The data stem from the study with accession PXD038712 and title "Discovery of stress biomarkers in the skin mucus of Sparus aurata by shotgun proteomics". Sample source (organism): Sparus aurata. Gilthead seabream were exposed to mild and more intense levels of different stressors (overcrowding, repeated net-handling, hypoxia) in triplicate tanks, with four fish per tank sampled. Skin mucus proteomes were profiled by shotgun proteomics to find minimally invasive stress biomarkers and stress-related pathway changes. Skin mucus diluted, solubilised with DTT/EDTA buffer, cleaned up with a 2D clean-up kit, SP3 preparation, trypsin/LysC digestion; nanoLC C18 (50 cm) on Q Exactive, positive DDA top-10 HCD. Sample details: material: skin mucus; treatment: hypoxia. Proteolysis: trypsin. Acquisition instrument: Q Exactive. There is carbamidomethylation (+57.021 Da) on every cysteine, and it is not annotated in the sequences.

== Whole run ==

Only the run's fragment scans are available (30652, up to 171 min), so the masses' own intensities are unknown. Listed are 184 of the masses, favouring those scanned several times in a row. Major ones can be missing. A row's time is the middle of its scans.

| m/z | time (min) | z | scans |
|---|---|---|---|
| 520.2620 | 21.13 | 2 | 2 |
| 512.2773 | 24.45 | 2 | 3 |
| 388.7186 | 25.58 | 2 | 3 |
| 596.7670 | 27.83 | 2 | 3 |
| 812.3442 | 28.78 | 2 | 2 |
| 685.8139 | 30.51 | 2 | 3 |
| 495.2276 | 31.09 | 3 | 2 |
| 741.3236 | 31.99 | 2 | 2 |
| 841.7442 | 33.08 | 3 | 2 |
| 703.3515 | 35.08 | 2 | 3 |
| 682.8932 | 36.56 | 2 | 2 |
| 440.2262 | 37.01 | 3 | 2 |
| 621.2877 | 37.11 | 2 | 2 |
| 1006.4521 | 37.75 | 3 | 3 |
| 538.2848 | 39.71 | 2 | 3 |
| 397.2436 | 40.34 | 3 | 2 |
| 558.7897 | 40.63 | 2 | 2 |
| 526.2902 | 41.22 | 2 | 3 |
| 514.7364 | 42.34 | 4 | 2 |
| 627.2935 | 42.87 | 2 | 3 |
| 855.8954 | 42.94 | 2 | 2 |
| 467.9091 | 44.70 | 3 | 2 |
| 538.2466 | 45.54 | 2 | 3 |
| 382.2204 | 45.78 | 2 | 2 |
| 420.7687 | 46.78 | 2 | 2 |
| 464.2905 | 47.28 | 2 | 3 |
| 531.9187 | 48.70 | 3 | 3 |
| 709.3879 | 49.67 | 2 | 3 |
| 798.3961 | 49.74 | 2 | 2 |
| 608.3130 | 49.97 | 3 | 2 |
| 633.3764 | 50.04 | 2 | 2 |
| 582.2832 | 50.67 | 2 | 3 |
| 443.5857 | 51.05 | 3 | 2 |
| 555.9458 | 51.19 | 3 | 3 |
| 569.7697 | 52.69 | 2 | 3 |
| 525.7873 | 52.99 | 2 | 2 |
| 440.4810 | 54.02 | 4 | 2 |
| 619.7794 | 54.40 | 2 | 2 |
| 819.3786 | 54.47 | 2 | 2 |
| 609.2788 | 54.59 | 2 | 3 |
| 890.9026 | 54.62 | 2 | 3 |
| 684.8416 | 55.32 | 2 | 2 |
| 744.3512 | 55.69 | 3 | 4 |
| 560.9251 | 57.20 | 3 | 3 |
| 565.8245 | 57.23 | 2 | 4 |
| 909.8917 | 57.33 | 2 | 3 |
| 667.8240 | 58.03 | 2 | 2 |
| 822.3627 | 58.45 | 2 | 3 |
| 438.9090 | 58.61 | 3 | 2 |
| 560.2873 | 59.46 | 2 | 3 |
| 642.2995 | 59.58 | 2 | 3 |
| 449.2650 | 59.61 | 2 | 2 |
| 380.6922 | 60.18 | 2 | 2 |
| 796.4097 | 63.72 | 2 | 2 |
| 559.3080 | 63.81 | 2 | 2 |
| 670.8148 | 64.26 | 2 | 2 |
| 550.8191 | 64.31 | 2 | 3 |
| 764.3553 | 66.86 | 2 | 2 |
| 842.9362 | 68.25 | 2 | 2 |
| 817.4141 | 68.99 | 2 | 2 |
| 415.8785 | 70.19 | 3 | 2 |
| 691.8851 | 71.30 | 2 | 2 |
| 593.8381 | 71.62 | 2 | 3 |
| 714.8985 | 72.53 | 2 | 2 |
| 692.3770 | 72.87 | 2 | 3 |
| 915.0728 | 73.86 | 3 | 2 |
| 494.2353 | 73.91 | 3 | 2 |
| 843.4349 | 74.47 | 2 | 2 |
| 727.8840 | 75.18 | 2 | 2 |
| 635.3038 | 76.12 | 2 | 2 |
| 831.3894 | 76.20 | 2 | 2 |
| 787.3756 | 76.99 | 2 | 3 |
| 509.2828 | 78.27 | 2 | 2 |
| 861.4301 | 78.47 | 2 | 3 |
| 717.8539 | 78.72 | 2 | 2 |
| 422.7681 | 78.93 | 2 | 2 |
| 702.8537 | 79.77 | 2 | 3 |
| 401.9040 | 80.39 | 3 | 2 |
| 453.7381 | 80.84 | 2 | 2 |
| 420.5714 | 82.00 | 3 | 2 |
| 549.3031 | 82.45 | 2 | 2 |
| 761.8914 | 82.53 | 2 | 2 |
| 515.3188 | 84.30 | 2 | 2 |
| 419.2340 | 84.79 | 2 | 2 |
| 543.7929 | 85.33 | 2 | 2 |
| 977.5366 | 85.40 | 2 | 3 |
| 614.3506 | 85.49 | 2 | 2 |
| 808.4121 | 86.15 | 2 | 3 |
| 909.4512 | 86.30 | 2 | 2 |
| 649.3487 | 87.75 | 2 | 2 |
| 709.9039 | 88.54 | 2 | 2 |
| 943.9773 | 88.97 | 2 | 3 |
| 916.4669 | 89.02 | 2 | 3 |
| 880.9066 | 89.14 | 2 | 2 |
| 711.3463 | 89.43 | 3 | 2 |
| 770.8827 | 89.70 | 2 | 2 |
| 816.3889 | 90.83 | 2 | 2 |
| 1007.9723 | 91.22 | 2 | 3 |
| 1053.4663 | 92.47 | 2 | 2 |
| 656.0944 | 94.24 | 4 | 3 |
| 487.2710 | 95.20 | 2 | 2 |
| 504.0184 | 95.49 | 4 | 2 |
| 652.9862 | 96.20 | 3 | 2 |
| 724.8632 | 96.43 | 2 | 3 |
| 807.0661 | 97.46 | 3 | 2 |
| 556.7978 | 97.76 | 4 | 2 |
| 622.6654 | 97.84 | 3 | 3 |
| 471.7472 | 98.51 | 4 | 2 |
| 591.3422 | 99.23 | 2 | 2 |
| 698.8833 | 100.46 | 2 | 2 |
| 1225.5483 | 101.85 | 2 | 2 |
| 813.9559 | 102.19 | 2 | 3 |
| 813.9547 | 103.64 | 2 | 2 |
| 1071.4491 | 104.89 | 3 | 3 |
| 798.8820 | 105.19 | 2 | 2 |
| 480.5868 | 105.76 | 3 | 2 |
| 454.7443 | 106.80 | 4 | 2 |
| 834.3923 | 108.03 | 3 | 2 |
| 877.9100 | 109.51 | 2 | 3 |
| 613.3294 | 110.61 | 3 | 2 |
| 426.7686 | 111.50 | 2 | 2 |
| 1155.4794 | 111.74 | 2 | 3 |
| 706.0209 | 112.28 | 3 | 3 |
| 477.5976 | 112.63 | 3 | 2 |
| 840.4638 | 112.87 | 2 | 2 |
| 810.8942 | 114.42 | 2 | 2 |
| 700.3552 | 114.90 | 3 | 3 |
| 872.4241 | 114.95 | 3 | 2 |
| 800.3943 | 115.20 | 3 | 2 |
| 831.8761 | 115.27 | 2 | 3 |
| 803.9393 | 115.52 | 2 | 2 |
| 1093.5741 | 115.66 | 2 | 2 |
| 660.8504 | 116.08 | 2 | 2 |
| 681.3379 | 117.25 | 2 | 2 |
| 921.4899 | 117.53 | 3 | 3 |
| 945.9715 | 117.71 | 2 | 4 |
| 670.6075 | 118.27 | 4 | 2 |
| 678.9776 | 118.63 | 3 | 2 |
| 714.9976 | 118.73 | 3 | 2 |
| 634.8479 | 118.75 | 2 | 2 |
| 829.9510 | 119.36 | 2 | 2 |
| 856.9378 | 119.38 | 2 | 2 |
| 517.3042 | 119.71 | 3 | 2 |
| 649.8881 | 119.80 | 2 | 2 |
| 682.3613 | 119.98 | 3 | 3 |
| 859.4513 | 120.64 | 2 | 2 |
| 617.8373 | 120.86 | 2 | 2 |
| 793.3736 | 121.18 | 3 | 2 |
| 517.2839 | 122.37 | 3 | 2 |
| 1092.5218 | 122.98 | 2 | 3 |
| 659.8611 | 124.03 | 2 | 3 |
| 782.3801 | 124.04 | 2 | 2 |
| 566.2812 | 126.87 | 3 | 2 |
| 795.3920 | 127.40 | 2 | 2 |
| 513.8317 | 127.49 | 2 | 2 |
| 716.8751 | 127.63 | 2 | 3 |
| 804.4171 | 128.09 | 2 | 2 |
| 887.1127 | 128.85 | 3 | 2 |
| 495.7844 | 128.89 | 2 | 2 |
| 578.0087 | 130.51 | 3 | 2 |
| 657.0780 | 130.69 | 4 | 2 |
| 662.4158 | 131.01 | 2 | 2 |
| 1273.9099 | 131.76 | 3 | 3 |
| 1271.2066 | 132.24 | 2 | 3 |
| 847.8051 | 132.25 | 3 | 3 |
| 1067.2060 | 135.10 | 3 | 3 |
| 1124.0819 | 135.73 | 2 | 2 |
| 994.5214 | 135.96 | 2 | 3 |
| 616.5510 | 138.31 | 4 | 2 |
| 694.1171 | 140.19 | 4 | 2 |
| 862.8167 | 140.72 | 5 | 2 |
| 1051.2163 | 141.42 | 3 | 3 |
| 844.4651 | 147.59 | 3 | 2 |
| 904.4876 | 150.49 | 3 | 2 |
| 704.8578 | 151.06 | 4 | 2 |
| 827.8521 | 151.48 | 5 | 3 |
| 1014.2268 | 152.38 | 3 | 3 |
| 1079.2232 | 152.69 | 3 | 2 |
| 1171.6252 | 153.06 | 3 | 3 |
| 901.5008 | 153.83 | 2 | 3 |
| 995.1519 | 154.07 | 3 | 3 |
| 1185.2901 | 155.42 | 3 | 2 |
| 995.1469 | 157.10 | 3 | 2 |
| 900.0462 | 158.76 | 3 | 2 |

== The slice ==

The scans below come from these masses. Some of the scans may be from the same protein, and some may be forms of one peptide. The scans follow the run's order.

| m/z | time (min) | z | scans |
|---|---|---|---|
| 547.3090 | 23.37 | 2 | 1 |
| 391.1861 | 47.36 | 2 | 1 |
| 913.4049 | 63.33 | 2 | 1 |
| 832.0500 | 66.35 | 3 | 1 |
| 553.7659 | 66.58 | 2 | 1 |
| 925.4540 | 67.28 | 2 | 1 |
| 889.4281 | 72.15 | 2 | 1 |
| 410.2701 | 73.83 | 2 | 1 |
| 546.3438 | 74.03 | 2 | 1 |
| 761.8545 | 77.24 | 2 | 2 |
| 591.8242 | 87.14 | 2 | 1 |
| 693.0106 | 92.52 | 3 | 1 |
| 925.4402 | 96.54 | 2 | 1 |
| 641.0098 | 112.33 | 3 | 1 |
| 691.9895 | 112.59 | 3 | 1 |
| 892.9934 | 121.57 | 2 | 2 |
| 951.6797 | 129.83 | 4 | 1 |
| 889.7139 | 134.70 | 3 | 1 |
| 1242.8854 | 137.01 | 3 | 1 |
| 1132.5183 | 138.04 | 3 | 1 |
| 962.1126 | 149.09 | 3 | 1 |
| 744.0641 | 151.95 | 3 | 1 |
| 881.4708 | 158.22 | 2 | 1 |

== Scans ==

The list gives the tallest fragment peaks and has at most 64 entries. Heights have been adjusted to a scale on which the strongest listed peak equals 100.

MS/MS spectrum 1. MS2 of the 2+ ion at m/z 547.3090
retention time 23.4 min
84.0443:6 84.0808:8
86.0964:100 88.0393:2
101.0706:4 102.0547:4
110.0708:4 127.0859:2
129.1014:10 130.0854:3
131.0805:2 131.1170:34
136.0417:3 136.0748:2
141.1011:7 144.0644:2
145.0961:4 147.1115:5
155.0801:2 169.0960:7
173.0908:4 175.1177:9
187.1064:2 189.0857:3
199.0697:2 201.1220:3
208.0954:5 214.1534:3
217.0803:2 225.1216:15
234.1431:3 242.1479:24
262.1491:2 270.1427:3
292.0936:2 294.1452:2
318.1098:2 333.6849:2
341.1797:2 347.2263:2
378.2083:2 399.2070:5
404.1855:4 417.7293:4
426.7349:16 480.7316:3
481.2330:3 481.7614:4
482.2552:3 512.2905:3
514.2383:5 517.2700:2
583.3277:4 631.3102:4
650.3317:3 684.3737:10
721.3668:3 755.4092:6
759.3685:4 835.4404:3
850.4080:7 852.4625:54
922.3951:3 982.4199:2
Assigned peaks: 175.1177 is y1, 262.1491 is y2, 399.2070 is y3, 512.2905 is y4, 583.3277 is y5, 684.3737 is y6, 755.4092 is y7, 378.2083 is y7++, 852.4625 is y8, 426.7349 is y8++, 242.1479 is b2, 333.6849 is y6-H2O++, 835.4404 is y8-NH3, 417.7293 is y8-H2O++, 481.7614 is y9-H2O++, 482.2552 is y9-NH3++, 225.1216 is b2-NH3, 214.1534 is a2, 141.1011 is internal PA-CO, 145.0961 is internal AT-CO, 155.0801 is internal AT-H2O, 169.0960 is internal PA, 173.0908 is internal AT, 270.1427 is internal PAT, 341.1797 is internal PATA, 84.0443 is imm(Q-NH3), 86.0964 is imm(L/I), 101.0706 is imm(Q), 110.0708 is imm(H)
Proposed peptide: IQPATAIHSR (confidence 0.99)

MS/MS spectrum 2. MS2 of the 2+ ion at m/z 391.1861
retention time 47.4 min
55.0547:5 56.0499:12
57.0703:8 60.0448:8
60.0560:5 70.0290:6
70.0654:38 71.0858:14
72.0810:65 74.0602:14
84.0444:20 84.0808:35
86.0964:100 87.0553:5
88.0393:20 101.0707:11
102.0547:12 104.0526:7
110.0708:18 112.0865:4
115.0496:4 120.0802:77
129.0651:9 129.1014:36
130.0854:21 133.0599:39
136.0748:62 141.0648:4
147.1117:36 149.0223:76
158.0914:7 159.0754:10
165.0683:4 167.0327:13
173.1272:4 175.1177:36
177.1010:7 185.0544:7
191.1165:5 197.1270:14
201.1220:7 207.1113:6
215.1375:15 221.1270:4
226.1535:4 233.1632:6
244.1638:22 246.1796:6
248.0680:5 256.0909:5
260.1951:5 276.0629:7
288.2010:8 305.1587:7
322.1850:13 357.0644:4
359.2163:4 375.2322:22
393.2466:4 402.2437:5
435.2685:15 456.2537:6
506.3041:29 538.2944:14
Assigned peaks: -
Proposed peptide: unidentified

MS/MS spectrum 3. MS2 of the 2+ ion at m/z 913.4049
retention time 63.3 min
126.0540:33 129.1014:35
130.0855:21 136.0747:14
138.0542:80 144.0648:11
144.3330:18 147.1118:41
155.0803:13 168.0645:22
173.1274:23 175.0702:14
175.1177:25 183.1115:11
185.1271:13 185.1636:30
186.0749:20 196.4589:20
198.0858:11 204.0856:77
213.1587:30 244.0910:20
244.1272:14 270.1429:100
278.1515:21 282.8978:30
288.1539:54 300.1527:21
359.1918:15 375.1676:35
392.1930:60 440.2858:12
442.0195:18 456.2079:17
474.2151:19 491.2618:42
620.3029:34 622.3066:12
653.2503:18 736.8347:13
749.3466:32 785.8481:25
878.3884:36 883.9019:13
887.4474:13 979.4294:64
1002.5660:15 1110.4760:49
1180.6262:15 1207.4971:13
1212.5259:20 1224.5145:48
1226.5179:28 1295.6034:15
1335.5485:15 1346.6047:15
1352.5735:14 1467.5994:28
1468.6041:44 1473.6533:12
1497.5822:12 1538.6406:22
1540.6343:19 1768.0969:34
Assigned peaks: 147.1118 is y1, 278.1515 is y2, 392.1930 is y3, 491.2618 is y4, 620.3029 is y5, 749.3466 is y6, 878.3884 is y7, 979.4294 is y8, 1110.4760 is y9, 1224.5145 is y10, 1352.5735 is y11, 1467.5994 is y12, 1538.6406 is y13, 175.0702 is b2, 288.1539 is b3, 359.1918 is b4, 474.2151 is b5, 129.1014 is y1-H2O, 130.0855 is y1-NH3, 375.1676 is y3-NH3, 1207.4971 is y10-NH3, 270.1429 is b3-H2O, 456.2079 is b5-H2O, 185.1271 is internal LA, 244.0910 is internal DQ, 300.1527 is internal LAD, 1468.6041 is y12 M+1
Proposed peptide: SSLADQNMTEEEVNMK (confidence 0.99)

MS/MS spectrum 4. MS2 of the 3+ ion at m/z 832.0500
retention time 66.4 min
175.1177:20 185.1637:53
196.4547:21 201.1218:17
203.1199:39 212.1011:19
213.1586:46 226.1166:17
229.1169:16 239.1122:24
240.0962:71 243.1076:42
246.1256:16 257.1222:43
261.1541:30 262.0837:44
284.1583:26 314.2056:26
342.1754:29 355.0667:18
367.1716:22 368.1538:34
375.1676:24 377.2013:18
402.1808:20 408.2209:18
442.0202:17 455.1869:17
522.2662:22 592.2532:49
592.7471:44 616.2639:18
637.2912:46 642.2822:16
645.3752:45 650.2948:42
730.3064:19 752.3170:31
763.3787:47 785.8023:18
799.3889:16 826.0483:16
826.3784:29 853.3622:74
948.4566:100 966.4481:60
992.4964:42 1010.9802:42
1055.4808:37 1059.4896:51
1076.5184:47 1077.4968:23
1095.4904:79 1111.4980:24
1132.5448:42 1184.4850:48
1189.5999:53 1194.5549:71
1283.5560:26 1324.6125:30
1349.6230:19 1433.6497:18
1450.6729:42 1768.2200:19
Assigned peaks: 261.1541 is y2, 408.2209 is y3, 522.2662 is y4, 637.2912 is y5, 752.3170 is y6, 853.3622 is y7, 966.4481 is y8, 1095.4904 is y9, 1194.5549 is y10, 1055.4808 is y21++, 257.1222 is b2, 239.1122 is b2-H2O, 240.0962 is b2-NH3, 367.1716 is b3-H2O, 368.1538 is b3-NH3, 455.1869 is b4-NH3, 1184.4850 is b13-NH3, 592.2532 is b13-H2O++, 592.7471 is b13-NH3++, 1283.5560 is b14-NH3, 642.2822 is b14-NH3++, 826.0483 is precursor-H2O+++, 826.3784 is precursor-NH3+++, 201.1218 is internal VE-CO, 229.1169 is internal VE
Proposed peptide: QQQSGGGGGSKNDVVELTDDNFNK (confidence 0.90)

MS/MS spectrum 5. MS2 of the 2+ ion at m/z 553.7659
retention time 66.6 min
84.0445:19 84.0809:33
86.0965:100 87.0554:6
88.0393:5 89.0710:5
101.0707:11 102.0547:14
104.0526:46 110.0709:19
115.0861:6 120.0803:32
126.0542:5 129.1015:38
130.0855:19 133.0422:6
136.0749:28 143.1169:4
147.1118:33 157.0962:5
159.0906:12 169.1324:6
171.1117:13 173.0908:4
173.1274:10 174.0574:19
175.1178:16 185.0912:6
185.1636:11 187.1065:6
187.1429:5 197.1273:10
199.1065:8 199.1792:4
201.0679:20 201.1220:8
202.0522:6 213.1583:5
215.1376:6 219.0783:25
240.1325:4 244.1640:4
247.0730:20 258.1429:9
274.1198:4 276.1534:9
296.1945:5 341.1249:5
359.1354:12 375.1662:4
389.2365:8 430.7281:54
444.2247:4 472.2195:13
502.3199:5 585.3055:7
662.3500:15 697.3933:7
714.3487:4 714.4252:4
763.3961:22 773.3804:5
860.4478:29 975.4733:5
Assigned peaks: 147.1118 is y1, 276.1534 is y2, 389.2365 is y3, 502.3199 is y4, 662.3500 is y5, 763.3961 is y6, 860.4478 is y7, 430.7281 is y7++, 975.4733 is y8, 247.0730 is b2, 129.1015 is y1-H2O, 130.0855 is y1-NH3, 258.1429 is y2-H2O, 219.0783 is a2, 171.1117 is internal PT-CO, 199.1065 is internal PT, 274.1198 is internal CI, 341.1249 is internal PTC-H2O, 359.1354 is internal PTC, 375.1662 is internal TCI, 472.2195 is internal PTCI, 585.3055 is internal PTCII, 714.3487 is internal PTCIIE, 84.0445 is imm(E-H2O), 84.0809 is imm(K-NH3), 86.0965 is imm(L/I), 88.0393 is imm(D), 102.0547 is imm(E), 104.0526 is imm(M), 133.0422 is imm(C(cam))
Proposed peptide: MDPTCIIEK (confidence 0.99)

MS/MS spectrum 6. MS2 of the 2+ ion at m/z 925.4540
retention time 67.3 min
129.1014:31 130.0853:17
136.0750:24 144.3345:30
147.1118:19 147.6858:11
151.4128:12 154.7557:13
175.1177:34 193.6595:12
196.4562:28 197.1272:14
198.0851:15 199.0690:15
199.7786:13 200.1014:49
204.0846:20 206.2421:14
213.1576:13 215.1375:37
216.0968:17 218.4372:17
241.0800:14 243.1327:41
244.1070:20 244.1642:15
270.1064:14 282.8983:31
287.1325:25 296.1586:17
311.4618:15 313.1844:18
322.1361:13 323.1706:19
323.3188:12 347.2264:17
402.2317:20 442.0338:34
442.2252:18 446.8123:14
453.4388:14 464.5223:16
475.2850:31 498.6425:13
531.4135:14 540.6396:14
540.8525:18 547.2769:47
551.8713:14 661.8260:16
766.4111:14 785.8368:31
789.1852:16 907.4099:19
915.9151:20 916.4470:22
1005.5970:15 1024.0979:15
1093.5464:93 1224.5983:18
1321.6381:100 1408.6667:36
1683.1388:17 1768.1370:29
Assigned peaks: 147.1118 is y1, 347.2264 is y3, 475.2850 is y5, 766.4111 is y7, 1093.5464 is y10, 547.2769 is y10++, 1321.6381 is y12, 1408.6667 is y13, 243.1327 is b2, 442.2252 is b4, 129.1014 is y1-H2O, 130.0853 is y1-NH3, 296.1586 is b3-H2O, 215.1375 is a2, 916.4470 is precursor-H2O++, 287.1325 is internal AQS, 313.1844 is internal IAQ, 136.0750 is imm(Y)
Proposed peptide: EIAQSPMPTEYQGATVK (confidence 0.99)

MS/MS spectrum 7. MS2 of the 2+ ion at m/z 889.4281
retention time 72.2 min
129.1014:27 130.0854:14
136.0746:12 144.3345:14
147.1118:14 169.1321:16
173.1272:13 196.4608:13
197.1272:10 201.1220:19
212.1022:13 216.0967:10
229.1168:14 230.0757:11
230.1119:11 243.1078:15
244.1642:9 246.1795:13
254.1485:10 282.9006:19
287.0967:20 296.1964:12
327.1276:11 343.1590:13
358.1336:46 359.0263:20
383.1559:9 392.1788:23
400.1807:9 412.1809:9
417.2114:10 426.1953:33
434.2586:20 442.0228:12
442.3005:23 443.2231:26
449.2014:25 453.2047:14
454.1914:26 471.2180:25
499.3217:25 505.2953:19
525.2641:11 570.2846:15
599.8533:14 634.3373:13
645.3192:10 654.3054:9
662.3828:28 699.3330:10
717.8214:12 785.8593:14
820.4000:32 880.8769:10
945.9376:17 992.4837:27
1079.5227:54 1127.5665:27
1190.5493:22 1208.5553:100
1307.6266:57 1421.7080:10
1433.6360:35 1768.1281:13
Assigned peaks: 147.1118 is y1, 434.2586 is y4, 505.2953 is y5, 634.3373 is y6, 820.4000 is y8, 992.4837 is y10, 1079.5227 is y11, 1208.5553 is y12, 1307.6266 is y13, 243.1078 is b3, 358.1336 is b4, 471.2180 is b5, 570.2846 is b6, 699.3330 is b7, 129.1014 is y1-H2O, 130.0854 is y1-NH3, 1190.5493 is y12-H2O, 453.2047 is b5-H2O, 454.1914 is b5-NH3, 443.2231 is a5, 173.1272 is internal SL-CO, 201.1220 is internal SL, 212.1022 is internal TAG-H2O, 229.1168 is internal DL, 230.0757 is internal ND, 230.1119 is internal TAG, 287.0967 is internal GND, 343.1590 is internal NDL, 400.1807 is internal GNDL
Proposed peptide: AGNDLVESTAGEEASSLK (confidence 0.99)

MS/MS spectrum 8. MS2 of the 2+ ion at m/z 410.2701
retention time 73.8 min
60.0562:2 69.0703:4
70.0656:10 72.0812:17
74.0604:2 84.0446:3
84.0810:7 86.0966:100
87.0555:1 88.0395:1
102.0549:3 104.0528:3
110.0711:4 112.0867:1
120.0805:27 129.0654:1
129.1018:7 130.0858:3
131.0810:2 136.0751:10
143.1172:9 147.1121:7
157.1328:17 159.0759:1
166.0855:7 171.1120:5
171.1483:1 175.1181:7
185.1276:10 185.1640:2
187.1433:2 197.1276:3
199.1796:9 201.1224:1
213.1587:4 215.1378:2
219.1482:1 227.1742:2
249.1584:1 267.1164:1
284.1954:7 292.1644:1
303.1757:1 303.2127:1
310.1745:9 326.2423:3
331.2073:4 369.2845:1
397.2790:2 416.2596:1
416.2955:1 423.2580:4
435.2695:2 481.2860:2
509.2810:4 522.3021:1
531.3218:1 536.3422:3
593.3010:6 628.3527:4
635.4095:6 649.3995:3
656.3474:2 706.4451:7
Assigned peaks: 147.1121 is y1, 310.1745 is y2, 423.2580 is y3, 536.3422 is y4, 635.4095 is y5, 706.4451 is y6, 185.1276 is b2, 284.1954 is b3, 397.2790 is b4, 129.1018 is y1-H2O, 130.0858 is y1-NH3, 292.1644 is y2-H2O, 157.1328 is a2, 369.2845 is a4, 143.1172 is internal AV-CO, 171.1120 is internal AV, 185.1640 is internal VL-CO, 199.1796 is internal LL-CO, 213.1587 is internal VL, 227.1742 is internal LL, 326.2423 is internal VLL, 72.0812 is imm(V), 84.0810 is imm(K-NH3), 86.0966 is imm(L/I), 136.0751 is imm(Y)
Proposed peptide: IAVLLYK (confidence 0.99)

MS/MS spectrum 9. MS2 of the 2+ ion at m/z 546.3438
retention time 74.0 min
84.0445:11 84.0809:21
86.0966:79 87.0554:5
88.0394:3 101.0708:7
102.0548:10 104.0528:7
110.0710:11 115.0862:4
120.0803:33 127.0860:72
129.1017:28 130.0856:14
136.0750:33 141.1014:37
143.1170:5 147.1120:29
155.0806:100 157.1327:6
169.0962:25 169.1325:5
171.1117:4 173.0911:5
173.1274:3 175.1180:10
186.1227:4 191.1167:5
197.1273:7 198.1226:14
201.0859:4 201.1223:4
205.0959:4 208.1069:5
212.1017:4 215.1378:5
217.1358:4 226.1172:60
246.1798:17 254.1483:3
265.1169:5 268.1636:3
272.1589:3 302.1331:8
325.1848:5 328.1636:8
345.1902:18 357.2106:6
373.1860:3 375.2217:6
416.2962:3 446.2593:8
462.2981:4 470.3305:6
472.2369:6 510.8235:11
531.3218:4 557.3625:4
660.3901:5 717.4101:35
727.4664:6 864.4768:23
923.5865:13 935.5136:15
Assigned peaks: 147.1120 is y1, 470.3305 is y4, 557.3625 is y5, 727.4664 is y7, 923.5865 is y9, 462.2981 is y9++, 510.8235 is y10++, 169.0962 is b2, 129.1017 is y1-H2O, 130.0856 is y1-NH3, 141.1014 is a2, 268.1636 is internal PVA, 357.2106 is internal VAVS, 84.0809 is imm(K-NH3), 86.0966 is imm(L/I)
Proposed peptide: APPVAVSPLIK (confidence 0.99)
Probable co-eluting peptide: GPAFGLTAEVK [z=2] - 155.0806 is b2, 226.1172 is b3, 246.1798 is y2, 373.1860 is b4, 375.2217 is y3, 446.2593 is y4, 660.3901 is y6, 717.4101 is y7, 864.4768 is y8, 935.5136 is y9

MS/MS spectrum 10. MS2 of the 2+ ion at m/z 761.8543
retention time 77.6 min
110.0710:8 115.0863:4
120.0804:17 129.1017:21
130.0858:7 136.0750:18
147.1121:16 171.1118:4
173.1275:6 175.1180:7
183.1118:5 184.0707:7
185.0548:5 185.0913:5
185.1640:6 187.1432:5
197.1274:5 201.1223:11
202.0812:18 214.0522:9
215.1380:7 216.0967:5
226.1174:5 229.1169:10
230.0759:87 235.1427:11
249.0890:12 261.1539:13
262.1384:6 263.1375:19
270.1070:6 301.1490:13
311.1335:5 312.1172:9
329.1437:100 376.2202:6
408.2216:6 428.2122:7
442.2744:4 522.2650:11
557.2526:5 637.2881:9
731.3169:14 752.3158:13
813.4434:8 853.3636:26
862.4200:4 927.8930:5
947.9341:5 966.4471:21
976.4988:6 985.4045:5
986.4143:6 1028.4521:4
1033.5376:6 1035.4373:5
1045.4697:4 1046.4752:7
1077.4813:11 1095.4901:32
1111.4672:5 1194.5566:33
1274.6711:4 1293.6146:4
Relative to scan 4, the neutral mass is about 971.43 Da lighter. Recurring here: that scan's y3, y4, y5, y6, y7, y8, y9 and y10.
Assigned peaks: 147.1121 is y1, 261.1539 is y2, 408.2216 is y3, 522.2650 is y4, 637.2881 is y5, 752.3158 is y6, 853.3636 is y7, 966.4471 is y8, 1095.4901 is y9, 1194.5566 is y10, 1293.6146 is y11, 230.0759 is b2, 329.1437 is b3, 428.2122 is b4, 557.2526 is b5, 129.1017 is y1-H2O, 130.0858 is y1-NH3, 1077.4813 is y9-H2O, 311.1335 is b3-H2O, 312.1172 is b3-NH3, 202.0812 is a2, 301.1490 is a3, 187.1432 is internal LT-CO, 197.1274 is internal LT-H2O, 201.1223 is internal VE-CO, 215.1380 is internal LT, 229.1169 is internal VE, 120.0804 is imm(F)
Proposed peptide: NDVVELTDDNFNK (confidence 0.99)

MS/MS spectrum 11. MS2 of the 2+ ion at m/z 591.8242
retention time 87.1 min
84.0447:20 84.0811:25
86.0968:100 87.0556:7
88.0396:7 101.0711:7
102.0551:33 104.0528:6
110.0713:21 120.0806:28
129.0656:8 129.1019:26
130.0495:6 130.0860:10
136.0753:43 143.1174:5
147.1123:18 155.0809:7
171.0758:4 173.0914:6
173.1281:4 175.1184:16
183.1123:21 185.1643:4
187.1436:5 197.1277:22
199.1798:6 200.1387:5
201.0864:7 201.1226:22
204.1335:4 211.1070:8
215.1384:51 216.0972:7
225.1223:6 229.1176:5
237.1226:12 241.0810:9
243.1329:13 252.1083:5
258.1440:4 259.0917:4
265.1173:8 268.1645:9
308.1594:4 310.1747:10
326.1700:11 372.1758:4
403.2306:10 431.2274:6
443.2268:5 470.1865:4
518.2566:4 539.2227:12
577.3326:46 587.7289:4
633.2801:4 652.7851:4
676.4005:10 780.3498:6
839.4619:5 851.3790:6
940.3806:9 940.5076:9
Assigned peaks: 147.1123 is y1, 310.1747 is y2, 577.3326 is y5, 676.4005 is y6, 839.4619 is y7, 940.5076 is y8, 243.1329 is b2, 129.1019 is y1-H2O, 130.0860 is y1-NH3, 225.1223 is b2-H2O, 326.1700 is b3-H2O, 102.0551 is a1, 215.1384 is a2, 155.0809 is internal PG, 197.1277 is internal VP, 237.1226 is internal TY-CO, 265.1173 is internal TY, 268.1645 is internal PGL, 431.2274 is internal PGLY, 84.0447 is imm(E-H2O), 84.0811 is imm(K-NH3), 86.0968 is imm(L/I), 136.0753 is imm(Y)
Proposed peptide: EITYVPGLYK (confidence 0.99)

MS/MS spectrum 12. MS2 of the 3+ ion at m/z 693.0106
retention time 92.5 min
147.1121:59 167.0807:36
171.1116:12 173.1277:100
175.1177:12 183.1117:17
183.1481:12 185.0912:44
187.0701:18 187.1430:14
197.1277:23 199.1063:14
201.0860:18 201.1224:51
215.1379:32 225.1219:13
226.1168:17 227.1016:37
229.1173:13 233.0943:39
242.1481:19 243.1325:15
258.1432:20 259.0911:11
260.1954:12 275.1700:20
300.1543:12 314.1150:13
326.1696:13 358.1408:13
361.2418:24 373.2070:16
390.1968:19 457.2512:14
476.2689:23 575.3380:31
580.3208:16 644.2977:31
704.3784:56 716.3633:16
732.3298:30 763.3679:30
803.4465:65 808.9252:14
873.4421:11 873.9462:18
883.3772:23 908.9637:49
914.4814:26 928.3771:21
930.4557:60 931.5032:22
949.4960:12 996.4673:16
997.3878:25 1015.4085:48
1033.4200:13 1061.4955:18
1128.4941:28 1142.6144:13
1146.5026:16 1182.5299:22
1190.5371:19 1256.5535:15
Assigned peaks: 147.1121 is y1, 260.1954 is y2, 361.2418 is y3, 476.2689 is y4, 575.3380 is y5, 704.3784 is y6, 803.4465 is y7, 931.5032 is y8, 808.9252 is y14++, 873.4421 is y15++, 908.9637 is y16++, 1033.4200 is b9, 1146.5026 is b10, 914.4814 is y8-NH3, 457.2512 is y8-H2O++, 314.1150 is b3-H2O, 928.3771 is b8-H2O, 1015.4085 is b9-H2O, 1128.4941 is b10-H2O, 1256.5535 is b11-H2O, 233.0943 is a2, 873.9462 is y15++ M+1
Proposed peptide: EMAEERAESLQVEVDTLK (confidence 0.99)
Probable co-eluting peptide: VPEMPEISMPEK [z=2] - 197.1277 is b2, 326.1696 is b3, 373.2070 is y3, 930.4557 is y8, 1061.4955 is y9, 1190.5371 is y10

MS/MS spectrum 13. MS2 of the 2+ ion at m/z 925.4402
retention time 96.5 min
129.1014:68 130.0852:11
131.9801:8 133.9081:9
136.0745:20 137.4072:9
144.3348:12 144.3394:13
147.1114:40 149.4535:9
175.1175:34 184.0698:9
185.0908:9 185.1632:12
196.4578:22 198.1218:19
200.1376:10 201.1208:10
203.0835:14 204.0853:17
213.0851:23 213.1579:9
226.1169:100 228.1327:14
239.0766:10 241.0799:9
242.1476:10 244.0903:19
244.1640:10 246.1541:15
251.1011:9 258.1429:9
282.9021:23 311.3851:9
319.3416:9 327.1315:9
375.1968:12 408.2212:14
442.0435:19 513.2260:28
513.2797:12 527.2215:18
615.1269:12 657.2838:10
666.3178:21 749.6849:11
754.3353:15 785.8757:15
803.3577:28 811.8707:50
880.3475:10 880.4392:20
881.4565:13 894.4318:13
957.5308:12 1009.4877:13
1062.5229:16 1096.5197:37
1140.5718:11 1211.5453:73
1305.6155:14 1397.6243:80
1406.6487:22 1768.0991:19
Assigned peaks: 175.1175 is y1, 246.1541 is y2, 375.1968 is y3, 666.3178 is y5, 880.4392 is y7, 1009.4877 is y8, 1096.5197 is y9, 1211.5453 is y10, 1397.6243 is y11, 811.8707 is y13++, 228.1327 is b2, 754.3353 is y12-H2O++, 803.3577 is y13-NH3++, 200.1376 is a2, 527.2215 is internal PQWD, 136.0745 is imm(Y)
Proposed peptide: LNPQWDSETLYQEAR (confidence 0.99)

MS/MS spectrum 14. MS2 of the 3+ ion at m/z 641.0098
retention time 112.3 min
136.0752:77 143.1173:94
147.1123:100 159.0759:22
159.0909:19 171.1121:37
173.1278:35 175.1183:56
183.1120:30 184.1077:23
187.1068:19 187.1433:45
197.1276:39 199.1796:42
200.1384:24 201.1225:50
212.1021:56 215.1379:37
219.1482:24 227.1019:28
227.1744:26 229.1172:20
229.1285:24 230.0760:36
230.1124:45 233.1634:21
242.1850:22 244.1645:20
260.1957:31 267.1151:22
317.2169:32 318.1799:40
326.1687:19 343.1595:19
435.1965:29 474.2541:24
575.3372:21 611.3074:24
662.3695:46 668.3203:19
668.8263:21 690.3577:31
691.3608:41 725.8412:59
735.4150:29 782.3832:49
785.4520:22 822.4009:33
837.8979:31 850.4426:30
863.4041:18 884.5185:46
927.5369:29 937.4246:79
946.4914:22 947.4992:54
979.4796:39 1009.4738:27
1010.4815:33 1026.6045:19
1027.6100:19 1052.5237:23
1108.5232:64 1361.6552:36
Assigned peaks: 147.1123 is y1, 260.1957 is y2, 575.3372 is y5, 662.3695 is y6, 822.4009 is y7, 937.4246 is y8, 1361.6552 is y12, 171.1121 is b2, 318.1799 is b3, 785.4520 is b7, 884.5185 is b8, 242.1850 is y2-H2O, 143.1173 is a2, 326.1687 is internal PEV
Proposed peptide: GLFLKPEVVDCSSVELK picked at isotope +1 (confidence 0.99)

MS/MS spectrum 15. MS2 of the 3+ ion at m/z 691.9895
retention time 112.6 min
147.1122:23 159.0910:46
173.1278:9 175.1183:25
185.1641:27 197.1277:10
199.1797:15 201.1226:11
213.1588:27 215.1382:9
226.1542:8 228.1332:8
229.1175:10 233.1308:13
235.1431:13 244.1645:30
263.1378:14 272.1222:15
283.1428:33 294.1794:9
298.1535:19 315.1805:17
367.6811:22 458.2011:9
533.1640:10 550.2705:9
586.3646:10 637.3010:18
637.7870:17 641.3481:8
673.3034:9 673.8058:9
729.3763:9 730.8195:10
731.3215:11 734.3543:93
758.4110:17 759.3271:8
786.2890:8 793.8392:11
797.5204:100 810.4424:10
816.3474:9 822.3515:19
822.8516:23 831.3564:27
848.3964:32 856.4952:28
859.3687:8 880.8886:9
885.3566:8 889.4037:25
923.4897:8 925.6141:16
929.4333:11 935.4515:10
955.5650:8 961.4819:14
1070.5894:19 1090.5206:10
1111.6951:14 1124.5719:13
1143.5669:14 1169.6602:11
Assigned peaks: 175.1183 is y1, 550.2705 is y4, 637.3010 is y5, 734.3543 is y6, 367.6811 is y6++, 848.3964 is y7, 961.4819 is y8, 1090.5206 is y9, 786.2890 is b7, 885.3566 is b8, 283.1428 is a2
Proposed peptide: FYSASDDVVELNPSNFNR (confidence 0.99)

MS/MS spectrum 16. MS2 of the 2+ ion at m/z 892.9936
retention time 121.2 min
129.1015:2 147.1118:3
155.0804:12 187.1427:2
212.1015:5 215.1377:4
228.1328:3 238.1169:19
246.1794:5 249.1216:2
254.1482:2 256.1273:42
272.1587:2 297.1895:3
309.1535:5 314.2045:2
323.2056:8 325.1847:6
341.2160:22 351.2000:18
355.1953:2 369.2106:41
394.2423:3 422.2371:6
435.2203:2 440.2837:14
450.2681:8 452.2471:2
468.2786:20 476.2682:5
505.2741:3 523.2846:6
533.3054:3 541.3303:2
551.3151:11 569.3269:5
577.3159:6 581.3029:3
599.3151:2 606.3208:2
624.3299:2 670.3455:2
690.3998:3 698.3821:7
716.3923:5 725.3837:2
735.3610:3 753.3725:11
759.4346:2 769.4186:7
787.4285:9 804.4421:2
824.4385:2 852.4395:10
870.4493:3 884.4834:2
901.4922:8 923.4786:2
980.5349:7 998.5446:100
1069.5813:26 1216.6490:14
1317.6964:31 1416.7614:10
Assigned peaks: -
Proposed peptide: not identified

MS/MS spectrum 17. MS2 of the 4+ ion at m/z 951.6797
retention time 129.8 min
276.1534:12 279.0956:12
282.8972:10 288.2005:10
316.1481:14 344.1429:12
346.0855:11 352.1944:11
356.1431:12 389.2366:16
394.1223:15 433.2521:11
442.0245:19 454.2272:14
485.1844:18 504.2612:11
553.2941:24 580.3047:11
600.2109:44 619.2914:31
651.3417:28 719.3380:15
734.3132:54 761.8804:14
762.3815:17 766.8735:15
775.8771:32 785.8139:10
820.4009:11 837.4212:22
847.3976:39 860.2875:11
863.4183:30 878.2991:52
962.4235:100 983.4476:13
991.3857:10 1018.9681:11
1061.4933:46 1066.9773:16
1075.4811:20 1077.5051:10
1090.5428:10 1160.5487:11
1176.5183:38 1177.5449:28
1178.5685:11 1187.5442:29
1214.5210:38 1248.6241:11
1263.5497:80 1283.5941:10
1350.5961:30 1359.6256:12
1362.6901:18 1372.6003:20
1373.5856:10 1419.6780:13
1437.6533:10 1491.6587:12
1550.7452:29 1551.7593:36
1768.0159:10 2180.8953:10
Assigned peaks: 276.1534 is y2, 389.2366 is y3, 504.2612 is y4, 619.2914 is y5, 734.3132 is y6, 847.3976 is y7, 962.4235 is y8, 1061.4933 is y9, 1176.5183 is y10, 1263.5497 is y11, 1491.6587 is y13, 352.1944 is b3, 580.3047 is b5, 651.3417 is b6, 837.4212 is b7, 1437.6533 is b13, 719.3380 is b13++, 1550.7452 is b14, 775.8771 is b14++, 1075.4811 is b19++, 1214.5210 is b21++, 433.2521 is b4-H2O, 766.8735 is b14-H2O++, 279.0956 is internal DY, 316.1481 is internal DLS, 344.1429 is internal DLD, 346.0855 is internal DDD, 356.1431 is internal PEE, 394.1223 is internal DYD, 485.1844 is internal PEEE, 600.2109 is internal PEEED, 1551.7593 is b14 M+1
Proposed peptide: IHTVEAWDGKDGQLPEEEDYDLSDVDLDDDLEK (confidence 0.99)

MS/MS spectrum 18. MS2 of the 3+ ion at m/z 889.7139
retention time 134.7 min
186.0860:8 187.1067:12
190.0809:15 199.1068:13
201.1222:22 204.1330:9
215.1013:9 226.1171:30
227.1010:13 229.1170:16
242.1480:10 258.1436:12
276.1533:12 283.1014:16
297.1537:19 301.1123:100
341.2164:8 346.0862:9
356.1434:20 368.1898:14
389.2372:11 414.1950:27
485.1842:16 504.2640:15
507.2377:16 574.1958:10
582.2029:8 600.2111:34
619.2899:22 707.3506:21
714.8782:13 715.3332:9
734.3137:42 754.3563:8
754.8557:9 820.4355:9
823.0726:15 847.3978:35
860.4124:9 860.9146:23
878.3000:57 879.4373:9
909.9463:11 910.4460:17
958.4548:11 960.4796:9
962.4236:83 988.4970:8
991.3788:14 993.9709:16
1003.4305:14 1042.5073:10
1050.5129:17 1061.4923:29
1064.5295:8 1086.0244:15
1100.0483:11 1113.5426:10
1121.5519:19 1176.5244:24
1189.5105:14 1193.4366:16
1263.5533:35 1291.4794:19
Relative to scan 17, the neutral mass is about 1136.57 Da lighter. Recurring here: scan 17's y4, y5, y6, y7, y8, y9, y10 and y11.
Assigned peaks: 276.1533 is y2, 389.2372 is y3, 504.2640 is y4, 619.2899 is y5, 734.3137 is y6, 847.3978 is y7, 962.4236 is y8, 1061.4923 is y9, 1176.5244 is y10, 1263.5533 is y11, 301.1123 is b3, 414.1950 is b4, 1291.4794 is b11, 258.1436 is y2-H2O, 283.1014 is b3-H2O, 186.0860 is internal GQ, 187.1067 is internal DV-CO, 199.1068 is internal PE-CO, 201.1222 is internal LS, 215.1013 is internal DV, 227.1010 is internal PE, 229.1170 is internal DL, 242.1480 is internal QL, 346.0862 is internal DDD, 356.1434 is internal PEE, 485.1842 is internal PEEE, 600.2111 is internal PEEED
Proposed peptide: DGQLPEEEDYDLSDVDLDDDLEK (confidence 0.99)

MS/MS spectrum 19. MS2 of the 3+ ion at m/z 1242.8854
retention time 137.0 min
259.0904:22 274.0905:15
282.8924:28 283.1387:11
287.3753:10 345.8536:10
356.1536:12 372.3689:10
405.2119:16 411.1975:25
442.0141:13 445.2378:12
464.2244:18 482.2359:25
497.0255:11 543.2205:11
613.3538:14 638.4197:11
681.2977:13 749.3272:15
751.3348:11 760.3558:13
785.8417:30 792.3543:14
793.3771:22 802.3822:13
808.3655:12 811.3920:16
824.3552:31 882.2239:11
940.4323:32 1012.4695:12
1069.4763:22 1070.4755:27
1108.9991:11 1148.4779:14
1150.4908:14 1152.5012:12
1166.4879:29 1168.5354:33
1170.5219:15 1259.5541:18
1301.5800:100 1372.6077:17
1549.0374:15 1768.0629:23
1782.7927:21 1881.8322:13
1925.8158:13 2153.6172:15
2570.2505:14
Assigned peaks: -
Proposed peptide: unassigned

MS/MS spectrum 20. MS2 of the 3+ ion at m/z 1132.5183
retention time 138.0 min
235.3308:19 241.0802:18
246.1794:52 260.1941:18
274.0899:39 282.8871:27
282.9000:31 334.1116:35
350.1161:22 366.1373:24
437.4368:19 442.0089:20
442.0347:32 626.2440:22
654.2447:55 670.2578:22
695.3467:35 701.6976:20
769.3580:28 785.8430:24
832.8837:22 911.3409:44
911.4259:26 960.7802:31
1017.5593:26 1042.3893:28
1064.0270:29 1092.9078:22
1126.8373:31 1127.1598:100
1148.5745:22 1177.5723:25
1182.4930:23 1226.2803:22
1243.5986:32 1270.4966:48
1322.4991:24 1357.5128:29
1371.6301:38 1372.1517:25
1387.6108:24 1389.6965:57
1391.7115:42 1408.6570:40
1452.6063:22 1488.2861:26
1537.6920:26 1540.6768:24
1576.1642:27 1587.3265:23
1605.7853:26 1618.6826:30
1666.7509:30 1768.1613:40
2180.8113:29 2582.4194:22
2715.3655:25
Assigned peaks: 246.1794 is y2, 1408.6570 is y12, 1537.6920 is y13, 769.3580 is y13++, 1177.5723 is y20++, 1371.6301 is y24++, 654.2447 is b6, 911.3409 is b9, 1042.3893 is b10, 1270.4966 is b12, 1357.5128 is b13, 670.2578 is b13-H2O++, 1452.6063 is b14-H2O, 626.2440 is a6, 1126.8373 is precursor-NH3+++
Proposed peptide: (ac)-TSDGNHADAMLDSLFIQESEEGYRNPTEVK (confidence 0.90)

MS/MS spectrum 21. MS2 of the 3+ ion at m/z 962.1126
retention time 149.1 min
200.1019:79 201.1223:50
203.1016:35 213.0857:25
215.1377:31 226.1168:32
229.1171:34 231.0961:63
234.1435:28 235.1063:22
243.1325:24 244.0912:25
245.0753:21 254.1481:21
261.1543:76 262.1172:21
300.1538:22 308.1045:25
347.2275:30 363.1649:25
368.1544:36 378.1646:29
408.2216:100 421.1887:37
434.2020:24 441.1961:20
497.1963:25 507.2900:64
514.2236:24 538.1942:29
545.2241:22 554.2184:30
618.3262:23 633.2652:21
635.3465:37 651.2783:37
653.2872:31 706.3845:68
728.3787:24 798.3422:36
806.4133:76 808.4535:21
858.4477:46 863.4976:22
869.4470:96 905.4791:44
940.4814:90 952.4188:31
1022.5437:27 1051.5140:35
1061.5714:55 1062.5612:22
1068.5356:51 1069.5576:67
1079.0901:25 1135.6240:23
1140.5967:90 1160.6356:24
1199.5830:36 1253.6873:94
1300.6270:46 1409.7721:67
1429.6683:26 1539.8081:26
Assigned peaks: 261.1543 is y2, 408.2216 is y3, 507.2900 is y4, 254.1481 is y4++, 635.3465 is y5, 706.3845 is y6, 869.4470 is y7, 940.4814 is y8, 1068.5356 is y9, 1199.5830 is y10, 1300.6270 is y11, 1429.6683 is y12, 231.0961 is b2, 378.1646 is b3, 538.1942 is b4, 651.2783 is b5, 798.3422 is b6, 618.3262 is y5-NH3, 1051.5140 is y9-NH3, 213.0857 is b2-H2O, 633.2652 is b5-H2O, 952.4188 is b8-H2O, 203.1016 is a2, 200.1019 is internal AQ, 201.1223 is internal DL-CO, 215.1377 is internal LE-CO, 229.1171 is internal DL, 235.1063 is internal AY, 243.1325 is internal LE, 245.0753 is internal ED, 262.1172 is internal FN, 308.1045 is internal FC, 363.1649 is internal QAY, 421.1887 is internal FCL, 434.2020 is internal QAYA
Proposed peptide: TEFCLFTAQEDLETMQAYAQVFNK (confidence 0.99)

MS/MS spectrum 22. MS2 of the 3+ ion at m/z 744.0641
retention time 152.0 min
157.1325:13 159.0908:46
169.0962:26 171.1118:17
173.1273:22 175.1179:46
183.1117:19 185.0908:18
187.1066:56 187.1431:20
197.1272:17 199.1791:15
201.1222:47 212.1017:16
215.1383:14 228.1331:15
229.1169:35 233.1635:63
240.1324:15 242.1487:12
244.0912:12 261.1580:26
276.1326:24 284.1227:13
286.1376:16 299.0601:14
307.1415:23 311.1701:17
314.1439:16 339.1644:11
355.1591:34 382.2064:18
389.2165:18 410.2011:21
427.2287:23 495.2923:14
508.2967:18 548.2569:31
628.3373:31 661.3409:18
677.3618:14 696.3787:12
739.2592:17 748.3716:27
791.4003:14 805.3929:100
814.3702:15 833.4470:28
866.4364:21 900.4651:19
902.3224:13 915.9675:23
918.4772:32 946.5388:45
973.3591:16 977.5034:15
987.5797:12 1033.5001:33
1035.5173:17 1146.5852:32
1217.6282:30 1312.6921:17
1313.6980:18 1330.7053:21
Assigned peaks: 175.1179 is y1, 548.2569 is y4, 661.3409 is y5, 748.3716 is y6, 805.3929 is y7, 918.4772 is y8, 1033.5001 is y9, 1146.5852 is y10, 1217.6282 is y11, 1330.7053 is y12, 261.1580 is b2, 389.2165 is b3, 900.4651 is b7, 1312.6921 is b11, 833.4470 is b15-NH3++, 233.1635 is a2, 286.1376 is internal DLG, 1313.6980 is b11 M+1
Proposed peptide: LFQFVQHLALDLGSLNMQR (confidence 0.99)

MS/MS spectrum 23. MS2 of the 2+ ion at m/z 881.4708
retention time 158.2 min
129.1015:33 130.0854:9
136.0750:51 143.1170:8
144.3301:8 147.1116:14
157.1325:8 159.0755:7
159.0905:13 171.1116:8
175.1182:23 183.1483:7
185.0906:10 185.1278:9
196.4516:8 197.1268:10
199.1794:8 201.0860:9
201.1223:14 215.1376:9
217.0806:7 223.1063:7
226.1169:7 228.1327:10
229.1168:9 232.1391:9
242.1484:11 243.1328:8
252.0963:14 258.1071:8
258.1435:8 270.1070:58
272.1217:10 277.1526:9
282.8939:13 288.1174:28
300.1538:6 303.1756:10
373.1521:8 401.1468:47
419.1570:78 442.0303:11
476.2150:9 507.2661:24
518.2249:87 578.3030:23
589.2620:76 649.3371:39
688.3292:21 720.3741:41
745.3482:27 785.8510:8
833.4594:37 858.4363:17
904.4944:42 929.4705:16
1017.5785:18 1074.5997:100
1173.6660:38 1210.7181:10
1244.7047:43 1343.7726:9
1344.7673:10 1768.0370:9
Assigned peaks: 175.1182 is y1, 232.1391 is y2, 303.1756 is y3, 507.2661 is y5, 578.3030 is y6, 649.3371 is y7, 720.3741 is y8, 833.4594 is y9, 904.4944 is y10, 1017.5785 is y11, 1074.5997 is y12, 1173.6660 is y13, 1244.7047 is y14, 1343.7726 is y15, 201.0860 is b2, 288.1174 is b3, 419.1570 is b4, 518.2249 is b5, 589.2620 is b6, 688.3292 is b7, 745.3482 is b8, 858.4363 is b9, 929.4705 is b10, 270.1070 is b3-H2O, 401.1468 is b4-H2O, 143.1170 is internal VA-CO, 157.1325 is internal LA-CO, 171.1116 is internal VA, 185.1278 is internal LA, 228.1327 is internal AVG, 242.1484 is internal GLA, 1344.7673 is y15 M+1
Proposed peptide: (ac)-ASSMVAVGLALAAAGFAGR (confidence 0.99)

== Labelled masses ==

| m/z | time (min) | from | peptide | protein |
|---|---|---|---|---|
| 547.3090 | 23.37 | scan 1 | IQPATAIHSR | Serine protease (A0A671UG54) |
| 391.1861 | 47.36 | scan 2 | not assigned | - |
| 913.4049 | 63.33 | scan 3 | SSLADQNMTEEEVNMK | DST |
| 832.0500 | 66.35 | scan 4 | QQQSGGGGGSKNDVVELTDDNFNK | PDIA6 |
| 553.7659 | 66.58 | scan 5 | MDPTCIIEK | Serine protease (A0A671UG54) |
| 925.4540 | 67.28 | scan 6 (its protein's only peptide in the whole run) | EIAQSPMPTEYQGATVK | rchy1 (rests on one peptide) |
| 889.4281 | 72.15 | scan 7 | AGNDLVESTAGEEASSLK | DST |
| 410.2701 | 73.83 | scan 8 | IAVLLYK | BZW1 |
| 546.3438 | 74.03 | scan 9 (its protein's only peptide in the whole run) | APPVAVSPLIK | ATP5I (rests on one peptide) |
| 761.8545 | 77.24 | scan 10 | NDVVELTDDNFNK | PDIA6 |
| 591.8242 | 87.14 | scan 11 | EITYVPGLYK | TOP2B |
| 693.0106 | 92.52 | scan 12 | EMAEERAESLQVEVDTLK | DCTN1 |
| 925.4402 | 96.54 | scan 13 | LNPQWDSETLYQEAR | mpx |
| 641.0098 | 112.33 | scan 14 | GLFLKPEVVDCSSVELK picked at isotope +1 | FEN1 |
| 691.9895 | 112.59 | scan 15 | FYSASDDVVELNPSNFNR | PDIA6 |
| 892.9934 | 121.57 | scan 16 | not assigned | - |
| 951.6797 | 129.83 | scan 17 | IHTVEAWDGKDGQLPEEEDYDLSDVDLDDDLEK | PDIA6 |
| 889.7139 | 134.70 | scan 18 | DGQLPEEEDYDLSDVDLDDDLEK | PDIA6 |
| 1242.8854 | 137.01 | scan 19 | not assigned | - |
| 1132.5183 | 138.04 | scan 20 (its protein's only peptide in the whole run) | (ac)-TSDGNHADAMLDSLFIQESEEGYRNPTEVK | TNNI3K (rests on one peptide) |
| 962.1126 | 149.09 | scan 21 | TEFCLFTAQEDLETMQAYAQVFNK | BZW1 |
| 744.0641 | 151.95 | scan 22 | LFQFVQHLALDLGSLNMQR | mpx |
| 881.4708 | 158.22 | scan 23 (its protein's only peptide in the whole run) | (ac)-ASSMVAVGLALAAAGFAGR | Tim14 (rests on one peptide) |

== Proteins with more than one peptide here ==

- Scans 1 and 5: 2 peptides of Serine protease (A0A671UG54). These scans cover residues 114-123 and 458-466 of its 623 residues.
- Scans 3 and 7: 2 peptides of Dystonin (DST, A0A671WQE1). These scans cover residues 768-783 and 5126-5143 of its 6286 residues.
- Scans 4, 10, 15, 17 and 18: 5 peptides of Protein disulfide-isomerase A6 (PDIA6, A0A671WDS1). These scans cover residues 23-40, 154-177 and 411-443 of its 446 residues.
- Scans 8 and 21: 2 peptides of Basic leucine zipper and W2 domains 1a (BZW1, A0A671YUH8). These scans cover residues 156-179 and 423-429 of its 480 residues.
- Scans 13 and 22: 2 peptides of Myeloid-specific peroxidase (mpx, A0A671YI18). These scans cover residues 418-432 and 558-576 of its 906 residues.